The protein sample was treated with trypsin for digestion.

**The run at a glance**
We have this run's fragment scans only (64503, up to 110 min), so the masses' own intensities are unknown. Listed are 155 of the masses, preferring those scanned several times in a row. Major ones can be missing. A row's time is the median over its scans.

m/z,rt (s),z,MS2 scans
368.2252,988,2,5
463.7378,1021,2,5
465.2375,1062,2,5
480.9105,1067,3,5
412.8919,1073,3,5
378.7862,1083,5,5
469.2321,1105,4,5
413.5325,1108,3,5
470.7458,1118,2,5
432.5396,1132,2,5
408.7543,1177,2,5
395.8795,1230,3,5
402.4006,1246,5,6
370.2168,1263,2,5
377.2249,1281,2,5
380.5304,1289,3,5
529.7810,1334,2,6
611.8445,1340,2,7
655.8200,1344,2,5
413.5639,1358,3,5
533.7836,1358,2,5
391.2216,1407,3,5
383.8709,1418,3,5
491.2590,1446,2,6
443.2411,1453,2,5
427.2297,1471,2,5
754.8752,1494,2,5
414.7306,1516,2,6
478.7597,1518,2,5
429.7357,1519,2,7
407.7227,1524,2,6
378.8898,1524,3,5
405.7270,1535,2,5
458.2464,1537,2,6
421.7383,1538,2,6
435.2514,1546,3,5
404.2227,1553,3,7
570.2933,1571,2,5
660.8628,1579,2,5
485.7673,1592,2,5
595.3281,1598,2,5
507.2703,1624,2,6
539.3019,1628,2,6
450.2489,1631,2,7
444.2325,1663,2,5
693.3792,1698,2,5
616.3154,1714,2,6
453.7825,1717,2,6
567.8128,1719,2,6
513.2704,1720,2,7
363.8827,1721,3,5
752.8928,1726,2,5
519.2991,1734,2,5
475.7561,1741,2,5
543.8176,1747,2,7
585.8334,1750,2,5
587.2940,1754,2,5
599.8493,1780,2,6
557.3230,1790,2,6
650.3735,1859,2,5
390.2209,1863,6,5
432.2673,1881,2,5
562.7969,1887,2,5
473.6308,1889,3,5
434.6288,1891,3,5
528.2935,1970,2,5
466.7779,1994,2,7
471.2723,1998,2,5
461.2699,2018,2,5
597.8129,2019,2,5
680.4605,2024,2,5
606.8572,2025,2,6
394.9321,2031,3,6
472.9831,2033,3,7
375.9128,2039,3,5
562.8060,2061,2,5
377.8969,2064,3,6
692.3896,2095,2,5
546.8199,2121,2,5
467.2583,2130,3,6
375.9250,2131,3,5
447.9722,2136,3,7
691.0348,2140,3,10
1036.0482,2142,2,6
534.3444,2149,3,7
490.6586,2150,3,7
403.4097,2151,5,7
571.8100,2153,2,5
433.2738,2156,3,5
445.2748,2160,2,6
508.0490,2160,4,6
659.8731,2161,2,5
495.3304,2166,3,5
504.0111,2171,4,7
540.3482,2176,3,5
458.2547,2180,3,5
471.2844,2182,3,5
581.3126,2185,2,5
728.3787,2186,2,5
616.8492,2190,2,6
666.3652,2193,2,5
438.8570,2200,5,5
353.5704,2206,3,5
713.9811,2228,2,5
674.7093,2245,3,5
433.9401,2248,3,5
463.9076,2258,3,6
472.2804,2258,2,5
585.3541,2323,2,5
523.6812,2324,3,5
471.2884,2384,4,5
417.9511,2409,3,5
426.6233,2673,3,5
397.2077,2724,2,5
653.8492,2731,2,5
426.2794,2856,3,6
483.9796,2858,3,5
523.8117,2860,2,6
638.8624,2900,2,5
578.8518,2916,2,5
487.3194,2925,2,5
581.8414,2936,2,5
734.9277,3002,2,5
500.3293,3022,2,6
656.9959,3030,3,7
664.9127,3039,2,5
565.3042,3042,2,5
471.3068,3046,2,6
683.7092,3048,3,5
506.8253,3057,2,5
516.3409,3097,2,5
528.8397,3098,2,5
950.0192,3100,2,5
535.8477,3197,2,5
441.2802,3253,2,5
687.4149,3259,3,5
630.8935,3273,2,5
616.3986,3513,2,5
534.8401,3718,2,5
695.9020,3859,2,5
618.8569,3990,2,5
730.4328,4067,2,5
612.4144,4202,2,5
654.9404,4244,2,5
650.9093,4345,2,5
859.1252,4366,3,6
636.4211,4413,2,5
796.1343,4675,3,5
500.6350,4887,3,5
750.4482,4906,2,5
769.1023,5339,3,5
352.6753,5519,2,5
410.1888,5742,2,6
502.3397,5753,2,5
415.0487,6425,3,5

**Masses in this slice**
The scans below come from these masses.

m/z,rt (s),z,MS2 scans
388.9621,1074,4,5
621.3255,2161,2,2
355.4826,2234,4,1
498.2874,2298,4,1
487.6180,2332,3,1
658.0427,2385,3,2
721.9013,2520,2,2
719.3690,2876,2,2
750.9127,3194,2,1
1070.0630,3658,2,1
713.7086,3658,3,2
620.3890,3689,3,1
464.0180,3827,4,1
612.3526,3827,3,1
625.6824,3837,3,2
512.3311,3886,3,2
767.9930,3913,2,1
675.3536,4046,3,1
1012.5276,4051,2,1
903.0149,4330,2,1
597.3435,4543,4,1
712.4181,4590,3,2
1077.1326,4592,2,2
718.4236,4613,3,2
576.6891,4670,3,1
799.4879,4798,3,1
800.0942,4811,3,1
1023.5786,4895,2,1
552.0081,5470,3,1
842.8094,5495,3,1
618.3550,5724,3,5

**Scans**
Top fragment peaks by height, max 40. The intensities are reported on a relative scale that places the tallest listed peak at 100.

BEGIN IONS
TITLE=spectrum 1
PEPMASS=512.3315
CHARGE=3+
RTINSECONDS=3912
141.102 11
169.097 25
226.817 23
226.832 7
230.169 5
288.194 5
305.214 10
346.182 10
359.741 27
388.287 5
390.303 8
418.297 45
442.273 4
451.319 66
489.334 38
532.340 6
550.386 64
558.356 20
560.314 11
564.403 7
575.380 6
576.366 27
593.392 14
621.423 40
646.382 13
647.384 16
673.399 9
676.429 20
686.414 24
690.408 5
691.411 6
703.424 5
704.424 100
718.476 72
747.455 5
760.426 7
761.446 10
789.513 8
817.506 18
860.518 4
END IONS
Candidate peptides:
1) [+304.2071]-IASQIPAVK[+304.2071] (confidence 99%)
Identified fragments: y1 451.319, y2 550.386, y3 621.423, y4 718.476, y4++ 359.741, b1 418.297, b2 489.334, b3 576.366, b4 704.424, b5 817.506, b3-H2O 558.356, b4-H2O 686.414, a1 390.303, a4 676.429, a5 789.513, int(PA-CO) 141.102, int(PA) 169.097, whole tag 305.214

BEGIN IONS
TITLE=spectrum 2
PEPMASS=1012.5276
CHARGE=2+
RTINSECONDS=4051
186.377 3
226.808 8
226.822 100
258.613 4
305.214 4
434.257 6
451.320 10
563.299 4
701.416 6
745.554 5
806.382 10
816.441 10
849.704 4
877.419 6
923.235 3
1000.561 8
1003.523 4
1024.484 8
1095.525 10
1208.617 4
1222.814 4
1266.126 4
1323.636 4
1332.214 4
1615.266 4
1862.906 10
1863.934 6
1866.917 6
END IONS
Candidate peptides:
1) [+304.2071]-EEQDAFAIDSYK[+304.2071] (confidence 99%)
Identified fragments: y1 451.320, y3 701.416, y4 816.441, y6 1000.561, b1 434.257, b2 563.299, b4 806.382, b5 877.419, b6 1024.484, b7 1095.525, b8 1208.617, b9 1323.636, parent-H2O++ 1003.523, whole tag 305.214

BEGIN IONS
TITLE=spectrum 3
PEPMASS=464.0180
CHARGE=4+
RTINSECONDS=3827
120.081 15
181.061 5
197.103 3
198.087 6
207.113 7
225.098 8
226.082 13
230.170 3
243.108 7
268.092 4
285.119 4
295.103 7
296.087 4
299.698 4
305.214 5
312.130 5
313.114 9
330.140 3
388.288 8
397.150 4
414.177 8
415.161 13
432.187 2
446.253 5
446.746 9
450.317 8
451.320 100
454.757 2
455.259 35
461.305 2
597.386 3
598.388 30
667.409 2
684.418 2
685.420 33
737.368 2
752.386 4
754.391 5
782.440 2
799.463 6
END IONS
Candidate peptides:
1) [+304.2071]-ALEEAGAEVEVK[+304.2071] (confidence 60%)
Identified fragments: y1 451.320, whole tag 305.214

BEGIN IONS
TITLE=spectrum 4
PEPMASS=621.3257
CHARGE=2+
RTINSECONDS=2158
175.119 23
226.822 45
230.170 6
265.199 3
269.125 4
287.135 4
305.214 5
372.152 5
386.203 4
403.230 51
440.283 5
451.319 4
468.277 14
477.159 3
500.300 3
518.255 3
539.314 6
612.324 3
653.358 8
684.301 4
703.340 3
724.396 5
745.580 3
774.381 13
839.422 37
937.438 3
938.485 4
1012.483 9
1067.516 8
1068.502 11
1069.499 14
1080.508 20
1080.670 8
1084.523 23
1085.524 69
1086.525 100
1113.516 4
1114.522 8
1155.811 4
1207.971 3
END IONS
Candidate peptides:
1) [+304.2071]-YANADVER (confidence 99%)
Identified fragments: y1 175.119, y3 403.230, y4 518.255, y6 703.340, y7 774.381, b1 468.277, b2 539.314, b3 653.358, b4 724.396, b5 839.422, b6 938.485, y2-NH3 287.135, y3-NH3 386.203, a1 440.283, parent-H2O++ 612.324, int(ANAD) 372.152, whole tag 305.214

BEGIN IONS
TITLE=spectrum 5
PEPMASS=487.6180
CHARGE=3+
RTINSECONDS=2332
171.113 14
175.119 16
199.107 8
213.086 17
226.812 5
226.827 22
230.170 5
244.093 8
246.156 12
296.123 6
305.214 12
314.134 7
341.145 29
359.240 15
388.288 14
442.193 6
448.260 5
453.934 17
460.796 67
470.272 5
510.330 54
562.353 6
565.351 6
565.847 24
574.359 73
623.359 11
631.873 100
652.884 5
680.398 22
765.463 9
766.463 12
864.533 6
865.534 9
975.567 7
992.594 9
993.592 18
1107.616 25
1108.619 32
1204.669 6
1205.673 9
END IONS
Candidate peptides:
1) TPDQVK[+304.2071]EIAR (confidence 99%)
Identified fragments: y1 175.119, y2 246.156, y3 359.240, y5++ 460.796, y6++ 510.330, y7++ 574.359, y8++ 631.873, y9++ 680.398, y9+++ 453.934, b2 199.107, b3 314.134, b4 442.193, y4-H2O 470.272, y7-H2O++ 565.351, y7-NH3++ 565.847, y8-NH3++ 623.359, b3-H2O 296.123, a2 171.113, int(PD) 213.086, int(DQ) 244.093, int(PDQ) 341.145, int(K[+304.2071]E) 562.353, whole tag 305.214

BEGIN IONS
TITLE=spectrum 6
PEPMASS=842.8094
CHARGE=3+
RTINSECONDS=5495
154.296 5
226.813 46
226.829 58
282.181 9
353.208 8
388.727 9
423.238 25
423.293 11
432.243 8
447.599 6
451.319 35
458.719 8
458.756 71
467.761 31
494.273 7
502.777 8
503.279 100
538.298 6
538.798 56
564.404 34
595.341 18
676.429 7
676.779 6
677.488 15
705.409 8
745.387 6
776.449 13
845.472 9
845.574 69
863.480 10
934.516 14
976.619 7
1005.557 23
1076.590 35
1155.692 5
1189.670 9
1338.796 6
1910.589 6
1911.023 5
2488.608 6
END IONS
Candidate peptides:
1) [+304.2071]-ITDAASAAALMTEMPAIIK[+304.2071] (confidence 99%)
Identified fragments: y1 451.319, y2 564.404, y3 677.488, y5 845.574, y5++ 423.293, y6 976.619, b4 705.409, b5 776.449, b6 863.480, b7 934.516, b8 1005.557, b9 1076.590, b10 1189.670, y8-NH3++ 595.341, b6-H2O 845.472, int(PAI) 282.181

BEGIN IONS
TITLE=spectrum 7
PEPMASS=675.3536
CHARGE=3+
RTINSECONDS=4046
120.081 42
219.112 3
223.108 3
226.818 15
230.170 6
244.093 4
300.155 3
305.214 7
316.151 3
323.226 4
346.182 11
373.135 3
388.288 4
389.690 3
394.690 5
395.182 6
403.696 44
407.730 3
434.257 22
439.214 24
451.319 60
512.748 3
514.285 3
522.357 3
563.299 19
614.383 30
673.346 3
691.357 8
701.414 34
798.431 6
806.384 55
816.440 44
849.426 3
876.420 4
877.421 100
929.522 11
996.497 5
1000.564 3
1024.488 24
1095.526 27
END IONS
The same neutral mass as scan 2, in a different charge state and at about the same time. Shared peaks include that scan's b4, b5, b6, b7, y1, y3, y4 and y6.
Candidate peptides:
1) [+304.2071]-EEQDAFAIDSYK[+304.2071] (confidence 99%)
Identified fragments: y1 451.319, y2 614.383, y3 701.414, y4 816.440, y5 929.522, y6 1000.564, b1 434.257, b2 563.299, b3 691.357, b4 806.384, b5 877.421, b6 1024.488, b7 1095.526, y4-H2O 798.431, b3-H2O 673.346, a5 849.426, a6 996.497, int(AF) 219.112, int(QD) 244.093, int(AID) 300.155, int(IDS) 316.151, int(EQD) 373.135, F immonium 120.081, whole tag 305.214

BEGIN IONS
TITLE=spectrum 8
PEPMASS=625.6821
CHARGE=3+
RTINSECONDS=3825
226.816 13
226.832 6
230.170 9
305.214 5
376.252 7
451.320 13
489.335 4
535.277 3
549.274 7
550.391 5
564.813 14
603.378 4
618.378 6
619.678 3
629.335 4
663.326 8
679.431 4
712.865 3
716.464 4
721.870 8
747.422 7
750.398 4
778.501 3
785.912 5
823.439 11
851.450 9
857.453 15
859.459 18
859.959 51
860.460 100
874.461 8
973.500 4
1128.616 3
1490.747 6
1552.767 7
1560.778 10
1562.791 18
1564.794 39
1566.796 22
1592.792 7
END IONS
Candidate peptides:
1) [+304.2071]-ALEEAGAEVEVK[+304.2071] with a sodium ion in place of a proton (+21.982 Da) (unlocalised) (confidence 90%)
Identified fragments: y1 451.320, y2 550.391, y3 679.431, y4 778.501, y8 1128.616, y8++ 564.813, y9++ 629.335, y11++ 750.398, b1 376.252, b2 489.335, b3 618.378, b4 747.422, parent-H2O+++ 619.678, whole tag 305.214

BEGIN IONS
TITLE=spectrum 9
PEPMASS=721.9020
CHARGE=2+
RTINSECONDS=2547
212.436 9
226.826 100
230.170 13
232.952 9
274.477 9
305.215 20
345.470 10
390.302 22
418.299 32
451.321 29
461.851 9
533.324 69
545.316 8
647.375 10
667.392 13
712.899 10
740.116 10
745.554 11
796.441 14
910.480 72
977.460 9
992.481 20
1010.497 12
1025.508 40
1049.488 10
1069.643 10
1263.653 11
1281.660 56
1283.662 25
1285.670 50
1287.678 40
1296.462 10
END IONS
Candidate peptides:
1) [+304.2071]-IN[+0.9840]NESEK[+304.2071] (confidence 99%)
Identified fragments: y1 451.321, y3 667.392, y4 796.441, y5 910.480, y6 1025.508, b1 418.299, b2 533.324, b3 647.375, b6 992.481, a1 390.302, parent-H2O++ 712.899, whole tag 305.215

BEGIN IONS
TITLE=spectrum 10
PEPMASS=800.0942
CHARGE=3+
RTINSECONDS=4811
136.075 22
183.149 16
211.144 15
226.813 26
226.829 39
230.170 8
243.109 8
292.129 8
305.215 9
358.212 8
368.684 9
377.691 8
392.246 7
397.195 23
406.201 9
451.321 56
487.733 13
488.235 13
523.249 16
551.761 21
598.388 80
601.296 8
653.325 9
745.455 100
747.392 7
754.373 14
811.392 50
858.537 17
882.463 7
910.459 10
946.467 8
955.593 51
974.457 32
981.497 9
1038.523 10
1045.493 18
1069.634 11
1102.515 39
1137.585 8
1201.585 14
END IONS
Candidate peptides:
1) [+304.2071]-SM[+15.9949]NTGYAGVQNPLFFK[+304.2071] (confidence 99%)
Identified fragments: y1 451.321, y2 598.388, y3 745.455, y4 858.537, y5 955.593, y6 1069.634, b1 392.246, b3 653.325, b4 754.373, b5 811.392, b6 974.457, b7 1045.493, b8 1102.515, b9 1201.585, b5-CH4SO 747.392, b6-CH4SO 910.459, b7-CH4SO 981.497, b8-CH4SO 1038.523, b9-CH4SO 1137.585, a6 946.467, int(PL-CO) 183.149, int(PL) 211.144, int(QN) 243.109, int(GYA) 292.129, int(PLF) 358.212, Y immonium 136.075, whole tag 305.215

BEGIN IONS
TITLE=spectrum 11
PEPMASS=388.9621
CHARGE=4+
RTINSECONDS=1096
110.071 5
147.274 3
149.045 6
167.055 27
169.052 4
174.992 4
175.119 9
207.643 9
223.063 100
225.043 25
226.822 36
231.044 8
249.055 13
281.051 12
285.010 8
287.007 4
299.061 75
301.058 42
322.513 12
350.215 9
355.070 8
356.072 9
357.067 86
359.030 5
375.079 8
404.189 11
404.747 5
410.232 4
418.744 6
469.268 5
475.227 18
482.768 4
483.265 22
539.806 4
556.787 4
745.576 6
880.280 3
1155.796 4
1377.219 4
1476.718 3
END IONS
Candidate peptides:
1) [+304.2071]-HTRHELANDR (confidence 99%)
Identified fragments: y1 175.119, y3 404.189, y4 475.227, b3++ 350.215, b4++ 418.744, b5++ 483.265, b5+++ 322.513, b6++ 539.806, b4-NH3++ 410.232, H immonium 110.071

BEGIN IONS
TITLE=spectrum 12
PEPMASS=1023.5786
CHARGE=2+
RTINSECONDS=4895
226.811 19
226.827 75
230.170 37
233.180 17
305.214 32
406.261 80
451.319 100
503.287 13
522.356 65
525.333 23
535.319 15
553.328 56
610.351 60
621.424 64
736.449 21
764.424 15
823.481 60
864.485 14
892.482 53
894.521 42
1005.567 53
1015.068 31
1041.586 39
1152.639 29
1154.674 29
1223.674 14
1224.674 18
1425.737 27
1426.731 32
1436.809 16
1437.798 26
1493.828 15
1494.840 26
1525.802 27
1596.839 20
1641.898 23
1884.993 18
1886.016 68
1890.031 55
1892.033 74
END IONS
Candidate peptides:
1) [+304.2071]-TFGPGQLFASDVAK[+304.2071] (confidence 99%)
Identified fragments: y1 451.319, y2 522.356, y3 621.424, y4 736.449, y5 823.481, y6 894.521, y7 1041.586, y8 1154.674, y11 1436.809, y12 1493.828, b1 406.261, b2 553.328, b3 610.351, b5 764.424, b6 892.482, b7 1005.567, b8 1152.639, b9 1223.674, b11 1425.737, b2-H2O 535.319, a2 525.333, a6 864.485, parent-NH3++ 1015.068, whole tag 305.214, b9 isotope 1224.674, b11 isotope 1426.731, y12 isotope 1494.840

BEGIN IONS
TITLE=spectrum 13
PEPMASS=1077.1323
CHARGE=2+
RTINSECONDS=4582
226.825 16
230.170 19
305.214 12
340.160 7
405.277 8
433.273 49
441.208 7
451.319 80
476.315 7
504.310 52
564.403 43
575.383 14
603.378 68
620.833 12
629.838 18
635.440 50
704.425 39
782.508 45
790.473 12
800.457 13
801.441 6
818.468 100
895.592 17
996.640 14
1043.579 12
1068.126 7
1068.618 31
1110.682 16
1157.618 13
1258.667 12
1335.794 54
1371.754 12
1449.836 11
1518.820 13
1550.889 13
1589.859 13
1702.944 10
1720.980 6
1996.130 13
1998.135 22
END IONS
Candidate peptides:
1) [+304.2071]-QAVTNPQNTLFAIK[+304.2071] (confidence 99%)
Identified fragments: y1 451.319, y2 564.403, y3 635.440, y4 782.508, y5 895.592, y6 996.640, y7 1110.682, y9 1335.794, y10 1449.836, y11 1550.889, y13 1720.980, b1 433.273, b2 504.310, b3 603.378, b4 704.425, b5 818.468, b7 1043.579, b8 1157.618, b9 1258.667, b10 1371.754, b11 1518.820, b12 1589.859, b13 1702.944, b5-H2O 800.457, b5-NH3 801.441, a1 405.277, a2 476.315, a3 575.383, a5 790.473, parent-H2O++ 1068.126, parent-NH3++ 1068.618, int(NPQ) 340.160, int(TNPQ) 441.208, whole tag 305.214

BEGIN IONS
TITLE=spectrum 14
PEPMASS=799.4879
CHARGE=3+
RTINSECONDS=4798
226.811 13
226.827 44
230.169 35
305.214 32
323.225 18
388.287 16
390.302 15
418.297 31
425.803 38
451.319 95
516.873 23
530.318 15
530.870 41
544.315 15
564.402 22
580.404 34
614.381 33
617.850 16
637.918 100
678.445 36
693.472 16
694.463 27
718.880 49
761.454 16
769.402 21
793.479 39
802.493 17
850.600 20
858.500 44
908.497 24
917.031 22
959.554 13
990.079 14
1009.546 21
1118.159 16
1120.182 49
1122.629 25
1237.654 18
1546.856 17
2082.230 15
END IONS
Candidate peptides:
1) [+304.2071]-IK[+304.2071]PIVDLTDDNLK[+304.2071] (confidence 95%)
Identified fragments: y1 451.319, y2 564.402, y3 678.445, y4 793.479, y5 908.497, y6 1009.546, y7 1122.629, y8 1237.654, y11 1546.856, y12++ 990.079, b1 418.297, b2 850.600, b2++ 425.803, b4++ 530.870, b5++ 580.404, b6++ 637.918, b7++ 694.463, b9++ 802.493, b11++ 917.031, a1 390.302, whole tag 305.214

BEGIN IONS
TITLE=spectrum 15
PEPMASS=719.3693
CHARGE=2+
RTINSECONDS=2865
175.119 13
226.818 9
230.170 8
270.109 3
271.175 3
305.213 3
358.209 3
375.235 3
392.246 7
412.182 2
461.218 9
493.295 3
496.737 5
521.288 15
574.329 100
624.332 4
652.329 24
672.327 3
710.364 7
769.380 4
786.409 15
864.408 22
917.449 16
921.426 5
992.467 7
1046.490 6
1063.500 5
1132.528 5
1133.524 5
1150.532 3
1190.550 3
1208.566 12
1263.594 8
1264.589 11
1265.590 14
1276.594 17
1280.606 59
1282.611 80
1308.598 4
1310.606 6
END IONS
Candidate peptides:
1) [+304.2071]-SEMPDGAASLR (confidence 99%)
Identified fragments: y1 175.119, y3 375.235, y6 574.329, y8 786.409, y9 917.449, y10 1046.490, b1 392.246, b2 521.288, b3 652.329, b5 864.408, b6 921.426, b7 992.467, b8 1063.500, b9 1150.532, y2-NH3 271.175, y3-NH3 358.209, y7-NH3 672.327, y8-NH3 769.380, b9-H2O 1132.528, a2 493.295, a3 624.332, parent-H2O++ 710.364, int(PDG) 270.109, int(PDGAA) 412.182, whole tag 305.213, b9-H2O isotope 1133.524

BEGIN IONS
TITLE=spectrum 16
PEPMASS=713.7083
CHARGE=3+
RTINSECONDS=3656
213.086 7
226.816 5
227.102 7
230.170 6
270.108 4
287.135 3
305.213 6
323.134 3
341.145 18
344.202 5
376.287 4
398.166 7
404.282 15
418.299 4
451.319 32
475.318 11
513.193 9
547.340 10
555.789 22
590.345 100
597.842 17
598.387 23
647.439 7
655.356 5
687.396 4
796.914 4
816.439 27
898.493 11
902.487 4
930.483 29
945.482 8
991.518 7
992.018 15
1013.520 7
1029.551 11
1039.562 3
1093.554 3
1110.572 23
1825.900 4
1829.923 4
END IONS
Candidate peptides:
1) [+304.2071]-VADPENVPDGQDFK[+304.2071] (confidence 99%)
Identified fragments: y1 451.319, y2 598.387, y5 898.493, y6 1013.520, y7 1110.572, y7++ 555.789, b1 404.282, b2 475.318, b3 590.345, b4 687.396, b5 816.439, b6 930.483, b7 1029.551, y7-NH3 1093.554, a1 376.287, a6 902.487, int(DP) 213.086, int(PE) 227.102, int(PDG) 270.108, int(PEN-H2O) 323.134, int(PEN) 341.145, int(PDGQ) 398.166, int(PDGQD) 513.193, whole tag 305.213

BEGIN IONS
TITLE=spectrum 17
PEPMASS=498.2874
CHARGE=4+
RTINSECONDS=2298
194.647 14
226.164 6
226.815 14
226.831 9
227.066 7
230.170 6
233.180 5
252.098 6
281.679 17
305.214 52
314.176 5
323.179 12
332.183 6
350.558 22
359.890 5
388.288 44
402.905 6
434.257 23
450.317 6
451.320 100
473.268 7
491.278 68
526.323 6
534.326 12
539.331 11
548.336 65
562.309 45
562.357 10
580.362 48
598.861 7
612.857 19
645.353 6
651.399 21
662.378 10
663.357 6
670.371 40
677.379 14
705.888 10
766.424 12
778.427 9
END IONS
Candidate peptides:
1) [+304.2071]-EGATK[+304.2071]EDAEK[+304.2071] (confidence 99%)
Identified fragments: y1 451.320, y1++ 226.164, y2 580.362, y3 651.399, y4 766.424, b1 434.257, b2 491.278, b3 562.309, b4 663.357, b5++ 548.336, b6++ 612.857, b7++ 670.371, b8++ 705.888, y2-H2O 562.357, y2-H2O++ 281.679, b2-H2O 473.268, b4-H2O 645.353, b5-H2O++ 539.331, int(K[+304.2071]ED) 677.379, int(TK[+304.2071]ED) 778.427, whole tag 305.214

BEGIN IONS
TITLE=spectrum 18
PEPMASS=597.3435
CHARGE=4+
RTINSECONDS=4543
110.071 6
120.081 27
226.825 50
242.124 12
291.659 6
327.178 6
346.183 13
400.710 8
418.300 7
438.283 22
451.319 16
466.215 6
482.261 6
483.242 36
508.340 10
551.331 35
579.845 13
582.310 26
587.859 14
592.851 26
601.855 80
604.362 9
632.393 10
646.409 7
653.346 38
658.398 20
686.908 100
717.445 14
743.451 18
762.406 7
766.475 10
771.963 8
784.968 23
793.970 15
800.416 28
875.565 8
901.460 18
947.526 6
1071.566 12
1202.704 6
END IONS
Candidate peptides:
1) [+304.2071]-RSTILPETIGLTFAVHNGR (confidence 99%)
Identified fragments: y3 346.183, y4 483.242, y4++ 242.124, y5 582.310, y5++ 291.659, y6 653.346, y6++ 327.178, y7 800.416, y7++ 400.710, y8 901.460, y10 1071.566, b5 875.565, b5++ 438.283, b7++ 551.331, b8 1202.704, b8++ 601.855, b9++ 658.398, b10++ 686.908, b11++ 743.451, b12++ 793.970, y4-NH3 466.215, b12-H2O++ 784.968, H immonium 110.071, F immonium 120.081

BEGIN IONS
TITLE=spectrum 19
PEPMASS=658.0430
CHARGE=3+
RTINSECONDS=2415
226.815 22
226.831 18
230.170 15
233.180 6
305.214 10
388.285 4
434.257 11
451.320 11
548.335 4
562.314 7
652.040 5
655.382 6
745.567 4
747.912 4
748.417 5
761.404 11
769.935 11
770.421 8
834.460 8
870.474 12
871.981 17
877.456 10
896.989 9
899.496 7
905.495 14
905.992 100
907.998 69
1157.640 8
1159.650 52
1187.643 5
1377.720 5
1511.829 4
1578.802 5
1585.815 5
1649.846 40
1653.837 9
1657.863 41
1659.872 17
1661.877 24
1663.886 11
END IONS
Candidate peptides:
1) [+304.2071]-EGATK[+304.2071]ED[-18.0106]AEK[+304.2071] (confidence 25%)
2) [+304.2071]-EGATK[+304.2071]EDAE[-18.0106]K[+304.2071] (confidence 10%)
Identified fragments (top candidate): y1 451.320, y4 748.417, y5 877.456, y6++ 655.382, y9++ 769.935, b1 434.257, b3 562.314, b5++ 548.335, b9++ 761.404, parent-H2O+++ 652.040, whole tag 305.214

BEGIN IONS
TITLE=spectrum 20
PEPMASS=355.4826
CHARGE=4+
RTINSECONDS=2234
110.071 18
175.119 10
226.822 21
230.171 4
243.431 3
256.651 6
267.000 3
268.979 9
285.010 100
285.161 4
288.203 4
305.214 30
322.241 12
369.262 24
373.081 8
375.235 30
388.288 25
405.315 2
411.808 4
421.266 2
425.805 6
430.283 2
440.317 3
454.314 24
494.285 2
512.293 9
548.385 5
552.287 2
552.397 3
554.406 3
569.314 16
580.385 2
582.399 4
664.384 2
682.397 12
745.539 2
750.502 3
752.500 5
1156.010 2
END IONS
Candidate peptides:
1) [+304.2071]-K[+304.2071]LGHSLR (confidence 99%)
Identified fragments: y1 175.119, y2 288.203, y3 375.235, y4 512.293, y4++ 256.651, y5 569.314, y5++ 285.161, y6 682.397, b1++ 369.262, b2++ 425.805, b3++ 454.314, y4-H2O 494.285, y5-NH3 552.287, y6-H2O 664.384, H immonium 110.071, whole tag 305.214

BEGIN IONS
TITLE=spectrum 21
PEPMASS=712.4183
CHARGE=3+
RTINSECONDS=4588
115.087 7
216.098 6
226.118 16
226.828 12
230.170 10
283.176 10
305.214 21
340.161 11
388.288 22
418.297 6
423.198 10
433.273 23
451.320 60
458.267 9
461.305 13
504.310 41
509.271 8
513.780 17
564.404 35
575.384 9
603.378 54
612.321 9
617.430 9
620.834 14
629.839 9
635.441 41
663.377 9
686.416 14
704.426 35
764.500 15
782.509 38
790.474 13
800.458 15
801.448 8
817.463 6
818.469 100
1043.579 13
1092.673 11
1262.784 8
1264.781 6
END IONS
Compared with scan 13, this peptide measures about 18.02 Da lighter. Recurring here: scan 13's b3, b4, b5, b7, y1, y2, y3 and y4. Shifted by that mass: scan 13's y7 to 1092.673.
Candidate peptides:
1) [+304.2071]-QAVTNPQNT[-18.0106]LFAIK[+304.2071] (confidence 85%)
Identified fragments: y1 451.320, y2 564.404, y3 635.441, y4 782.509, y7 1092.673, b1 433.273, b2 504.310, b3 603.378, b4 704.426, b5 818.469, b7 1043.579, y3-H2O 617.430, y4-H2O 764.500, b4-H2O 686.416, b5-H2O 800.458, b5-NH3 801.448, a3 575.384, a5 790.474, int(TN) 216.098, int(PQ) 226.118, int(NPQ) 340.161, int(PQNT[-18.0106]) 423.198, whole tag 305.214

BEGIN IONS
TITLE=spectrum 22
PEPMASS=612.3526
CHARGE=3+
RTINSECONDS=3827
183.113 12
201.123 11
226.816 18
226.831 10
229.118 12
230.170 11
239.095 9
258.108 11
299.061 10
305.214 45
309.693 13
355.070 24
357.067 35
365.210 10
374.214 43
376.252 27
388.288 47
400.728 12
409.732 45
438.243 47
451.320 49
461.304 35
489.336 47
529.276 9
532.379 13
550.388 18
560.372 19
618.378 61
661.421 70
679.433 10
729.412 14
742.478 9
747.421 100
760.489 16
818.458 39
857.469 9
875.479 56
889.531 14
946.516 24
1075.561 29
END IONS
Relative to scan 8, this peptide measures about 39.99 Da lighter. Shared peaks include that scan's b1, b2, b3, b4, y1 and y2.
Candidate peptides:
1) [+304.2071]-ALEEAGAEVE[-18.0106]VK[+304.2071] (confidence 85%)
Identified fragments: y1 451.320, y2 550.388, y3 661.421, y4 760.489, y5 889.531, b1 376.252, b2 489.336, b3 618.378, b4 747.421, b5 818.458, b6 875.479, b7 946.516, b8 1075.561, y2-H2O 532.379, y4-H2O 742.478, b4-H2O 729.412, b6-H2O 857.469, int(EV-CO) 201.123, int(EV) 229.118, int(EAG) 258.108, whole tag 305.214

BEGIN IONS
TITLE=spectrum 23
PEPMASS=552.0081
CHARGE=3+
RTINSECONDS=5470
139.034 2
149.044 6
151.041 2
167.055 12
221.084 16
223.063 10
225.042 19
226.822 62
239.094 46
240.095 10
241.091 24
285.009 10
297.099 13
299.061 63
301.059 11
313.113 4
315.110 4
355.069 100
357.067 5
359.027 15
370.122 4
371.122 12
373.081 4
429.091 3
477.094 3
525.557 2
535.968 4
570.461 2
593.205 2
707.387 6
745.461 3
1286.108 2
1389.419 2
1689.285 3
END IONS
Candidate peptides: unidentified

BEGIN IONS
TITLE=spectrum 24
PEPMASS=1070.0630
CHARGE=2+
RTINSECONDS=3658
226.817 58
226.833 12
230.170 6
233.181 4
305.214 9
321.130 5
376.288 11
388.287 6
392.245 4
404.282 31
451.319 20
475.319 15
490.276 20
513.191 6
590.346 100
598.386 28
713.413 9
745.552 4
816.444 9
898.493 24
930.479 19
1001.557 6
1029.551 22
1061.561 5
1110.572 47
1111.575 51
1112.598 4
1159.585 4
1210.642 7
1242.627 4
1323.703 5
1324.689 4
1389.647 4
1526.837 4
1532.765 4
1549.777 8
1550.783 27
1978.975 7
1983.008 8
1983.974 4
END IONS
Same neutral mass as scan 16, in a different charge state and at about the same time. Recurring here: that scan's b3, b5, b6, b7, y1, y2, y5 and y7.
Candidate peptides:
1) [+304.2071]-VADPENVPDGQDFK[+304.2071] (confidence 99%)
Identified fragments: y1 451.319, y2 598.386, y3 713.413, y5 898.493, y7 1110.572, y11 1549.777, b1 404.282, b2 475.319, b3 590.346, b5 816.444, b6 930.479, b7 1029.551, y11-NH3 1532.765, a1 376.288, a7 1001.557, int(PDGQD) 513.191, whole tag 305.214, y7 isotope 1111.575

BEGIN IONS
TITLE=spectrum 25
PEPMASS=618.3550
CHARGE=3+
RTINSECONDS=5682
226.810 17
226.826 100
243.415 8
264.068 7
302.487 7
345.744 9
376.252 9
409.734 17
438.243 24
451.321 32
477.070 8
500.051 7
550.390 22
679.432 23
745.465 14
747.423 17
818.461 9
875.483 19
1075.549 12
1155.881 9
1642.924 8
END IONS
Compared with scan 22, the neutral mass is about 18.01 Da heavier. Shared peaks include scan 22's b1, b4, b5, b6, y1 and y2. Moved by the same mass: that scan's y3 to 679.432.
Candidate peptides:
1) [+304.2071]-ALEEAGAEVEVK[+304.2071] (confidence 99%)
Identified fragments: y1 451.321, y2 550.390, y3 679.432, b1 376.252, b4 747.423, b5 818.461, b6 875.483

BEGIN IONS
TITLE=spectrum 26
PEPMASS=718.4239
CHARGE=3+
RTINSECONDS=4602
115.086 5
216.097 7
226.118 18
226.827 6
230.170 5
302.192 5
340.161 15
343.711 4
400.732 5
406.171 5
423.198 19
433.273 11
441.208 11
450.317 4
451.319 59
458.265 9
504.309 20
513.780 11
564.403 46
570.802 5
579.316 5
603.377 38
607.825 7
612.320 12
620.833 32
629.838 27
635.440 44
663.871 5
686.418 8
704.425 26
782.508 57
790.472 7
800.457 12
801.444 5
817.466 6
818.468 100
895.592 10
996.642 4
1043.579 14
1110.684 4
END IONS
Same neutral mass as scan 13, in a different charge state and at about the same time. The peaks in common include scan 13's b7, y1, y2, y3, y4, y5, y6 and y7.
Candidate peptides:
1) [+304.2071]-QAVTNPQNTLFAIK[+304.2071] (confidence 99%)
Identified fragments: y1 451.319, y2 564.403, y3 635.440, y4 782.508, y5 895.592, y6 996.642, y7 1110.684, b1 433.273, b2 504.309, b3 603.377, b4 704.425, b5 818.468, b7 1043.579, b4-H2O 686.418, b5-H2O 800.457, b5-NH3 801.444, a5 790.472, int(TN) 216.097, int(PQ) 226.118, int(NPQ) 340.161, int(TNPQ) 441.208

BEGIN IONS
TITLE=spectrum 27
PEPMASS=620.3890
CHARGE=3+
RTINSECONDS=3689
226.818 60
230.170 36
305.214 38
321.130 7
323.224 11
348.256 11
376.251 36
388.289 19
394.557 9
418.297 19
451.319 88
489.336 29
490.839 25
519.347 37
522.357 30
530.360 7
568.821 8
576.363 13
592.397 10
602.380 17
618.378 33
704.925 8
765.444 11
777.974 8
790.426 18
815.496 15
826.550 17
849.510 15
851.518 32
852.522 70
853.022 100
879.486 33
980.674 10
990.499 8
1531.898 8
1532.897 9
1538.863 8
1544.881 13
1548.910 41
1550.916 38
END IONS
Candidate peptides:
1) [+304.2071]-ALEFNPK[+304.2071]K[+304.2071] (confidence 99%)
Identified fragments: y1 451.319, y3 980.674, y3++ 490.839, b1 376.251, b2 489.336, b3 618.378, b4 765.444, b5 879.486, b7++ 704.925, a1 348.256, whole tag 305.214

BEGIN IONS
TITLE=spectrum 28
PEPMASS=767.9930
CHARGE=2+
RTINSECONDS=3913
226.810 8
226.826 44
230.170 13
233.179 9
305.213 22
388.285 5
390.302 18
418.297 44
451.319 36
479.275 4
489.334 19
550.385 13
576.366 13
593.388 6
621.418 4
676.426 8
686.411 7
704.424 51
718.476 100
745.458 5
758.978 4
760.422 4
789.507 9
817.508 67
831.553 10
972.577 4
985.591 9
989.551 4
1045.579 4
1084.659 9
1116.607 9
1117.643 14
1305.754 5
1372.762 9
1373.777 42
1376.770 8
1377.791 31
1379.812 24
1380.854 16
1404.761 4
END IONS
The same neutral mass as scan 1, in a different charge state and at about the same time. The peaks in common include that scan's b2, b3, b4, b5, y1, y2, y3 and y4.
Candidate peptides:
1) [+304.2071]-IASQIPAVK[+304.2071] (confidence 99%)
Identified fragments: y1 451.319, y2 550.385, y3 621.418, y4 718.476, y5 831.553, b1 418.297, b2 489.334, b3 576.366, b4 704.424, b5 817.508, b7 985.591, b8 1084.659, b4-H2O 686.411, a1 390.302, a4 676.426, a5 789.507, whole tag 305.213

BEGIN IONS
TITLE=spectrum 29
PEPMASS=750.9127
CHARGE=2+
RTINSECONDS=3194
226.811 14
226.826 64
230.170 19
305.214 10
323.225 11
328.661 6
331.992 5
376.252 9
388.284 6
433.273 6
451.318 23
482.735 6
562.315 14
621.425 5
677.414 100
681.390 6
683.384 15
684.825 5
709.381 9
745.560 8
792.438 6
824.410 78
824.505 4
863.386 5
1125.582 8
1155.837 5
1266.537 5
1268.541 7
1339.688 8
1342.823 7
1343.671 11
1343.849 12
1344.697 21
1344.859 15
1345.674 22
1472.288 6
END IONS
Candidate peptides:
1) [+304.2071]-AGEFDPEK[+304.2071] (confidence 99%)
Identified fragments: y1 451.318, y3 677.414, y4 792.438, y7 1125.582, b1 376.252, b2 433.273, b3 562.315, b4 709.381, b5 824.410, a4 681.390, whole tag 305.214

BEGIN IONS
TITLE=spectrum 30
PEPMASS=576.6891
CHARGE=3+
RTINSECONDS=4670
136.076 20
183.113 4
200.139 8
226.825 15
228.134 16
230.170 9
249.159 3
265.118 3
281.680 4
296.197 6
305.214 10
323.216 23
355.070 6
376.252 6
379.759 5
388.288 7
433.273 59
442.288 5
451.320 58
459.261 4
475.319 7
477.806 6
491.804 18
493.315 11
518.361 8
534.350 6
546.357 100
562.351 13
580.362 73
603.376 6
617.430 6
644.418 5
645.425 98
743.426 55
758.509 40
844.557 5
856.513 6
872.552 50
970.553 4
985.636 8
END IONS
Candidate peptides:
1) [+304.2071]-QIVLNLYEK[+304.2071] (confidence 99%)
Identified fragments: y1 451.320, y2 580.362, y3 743.426, y4 856.513, y5 970.553, b1 433.273, b2 546.357, b3 645.425, b4 758.509, b5 872.552, b6 985.636, y2-H2O 562.351, y2-H2O++ 281.680, a2 518.361, a3 617.430, a5 844.557, int(LN-CO) 200.139, int(LN) 228.134, Y immonium 136.076, whole tag 305.214

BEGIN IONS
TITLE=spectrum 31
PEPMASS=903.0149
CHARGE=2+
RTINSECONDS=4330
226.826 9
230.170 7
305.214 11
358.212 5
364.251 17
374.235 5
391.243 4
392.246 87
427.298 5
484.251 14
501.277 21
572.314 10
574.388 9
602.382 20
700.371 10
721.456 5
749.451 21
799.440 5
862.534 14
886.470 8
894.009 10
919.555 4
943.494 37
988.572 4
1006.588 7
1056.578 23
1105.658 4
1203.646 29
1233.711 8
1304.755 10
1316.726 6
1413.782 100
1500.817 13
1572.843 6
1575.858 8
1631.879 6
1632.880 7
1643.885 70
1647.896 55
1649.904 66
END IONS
Candidate peptides:
1) [+304.2071]-SPIFLGSVQAPGATR (confidence 99%)
Identified fragments: y5 501.277, y6 572.314, y7 700.371, y8 799.440, y9 886.470, y10 943.494, y11 1056.578, y12 1203.646, y13 1316.726, y14 1413.782, b1 392.246, b3 602.382, b4 749.451, b5 862.534, b6 919.555, b7 1006.588, b8 1105.658, b9 1233.711, b10 1304.755, y5-NH3 484.251, b7-H2O 988.572, a1 364.251, a3 574.388, a4 721.456, parent-H2O++ 894.009, int(PIF) 358.212, whole tag 305.214

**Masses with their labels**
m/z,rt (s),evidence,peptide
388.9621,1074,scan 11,[+304.2071]-HTRHELANDR
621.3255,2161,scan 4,[+304.2071]-YANADVER
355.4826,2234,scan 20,[+304.2071]-K[+304.2071]LGHSLR
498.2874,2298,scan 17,[+304.2071]-EGATK[+304.2071]EDAEK[+304.2071]
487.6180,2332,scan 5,TPDQVK[+304.2071]EIAR
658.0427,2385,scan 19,[+304.2071]-EGATK[+304.2071]ED[-18.0106]AEK[+304.2071] (only a guess)
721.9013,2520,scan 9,[+304.2071]-IN[+0.9840]NESEK[+304.2071]
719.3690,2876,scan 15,[+304.2071]-SEMPDGAASLR
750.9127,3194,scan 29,[+304.2071]-AGEFDPEK[+304.2071]
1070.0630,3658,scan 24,[+304.2071]-VADPENVPDGQDFK[+304.2071]
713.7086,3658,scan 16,[+304.2071]-VADPENVPDGQDFK[+304.2071]
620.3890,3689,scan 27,[+304.2071]-ALEFNPK[+304.2071]K[+304.2071]
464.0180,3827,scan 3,[+304.2071]-ALEEAGAEVEVK[+304.2071] (uncertain)
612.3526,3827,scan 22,[+304.2071]-ALEEAGAEVE[-18.0106]VK[+304.2071]
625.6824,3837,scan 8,[+304.2071]-ALEEAGAEVEVK[+304.2071] with a sodium ion in place of a proton (+21.982 Da) (unlocalised)
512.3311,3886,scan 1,[+304.2071]-IASQIPAVK[+304.2071]
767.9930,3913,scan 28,[+304.2071]-IASQIPAVK[+304.2071]
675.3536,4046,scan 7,[+304.2071]-EEQDAFAIDSYK[+304.2071]
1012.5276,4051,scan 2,[+304.2071]-EEQDAFAIDSYK[+304.2071]
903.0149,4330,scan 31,[+304.2071]-SPIFLGSVQAPGATR
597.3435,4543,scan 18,[+304.2071]-RSTILPETIGLTFAVHNGR
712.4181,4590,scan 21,[+304.2071]-QAVTNPQNT[-18.0106]LFAIK[+304.2071]
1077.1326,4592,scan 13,[+304.2071]-QAVTNPQNTLFAIK[+304.2071]
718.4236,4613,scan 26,[+304.2071]-QAVTNPQNTLFAIK[+304.2071]
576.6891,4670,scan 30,[+304.2071]-QIVLNLYEK[+304.2071]
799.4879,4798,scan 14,[+304.2071]-IK[+304.2071]PIVDLTDDNLK[+304.2071]
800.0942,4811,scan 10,[+304.2071]-SM[+15.9949]NTGYAGVQNPLFFK[+304.2071]
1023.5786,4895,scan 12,[+304.2071]-TFGPGQLFASDVAK[+304.2071]
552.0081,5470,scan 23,not assigned
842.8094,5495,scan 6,[+304.2071]-ITDAASAAALMTEMPAIIK[+304.2071]
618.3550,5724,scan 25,[+304.2071]-ALEEAGAEVEVK[+304.2071]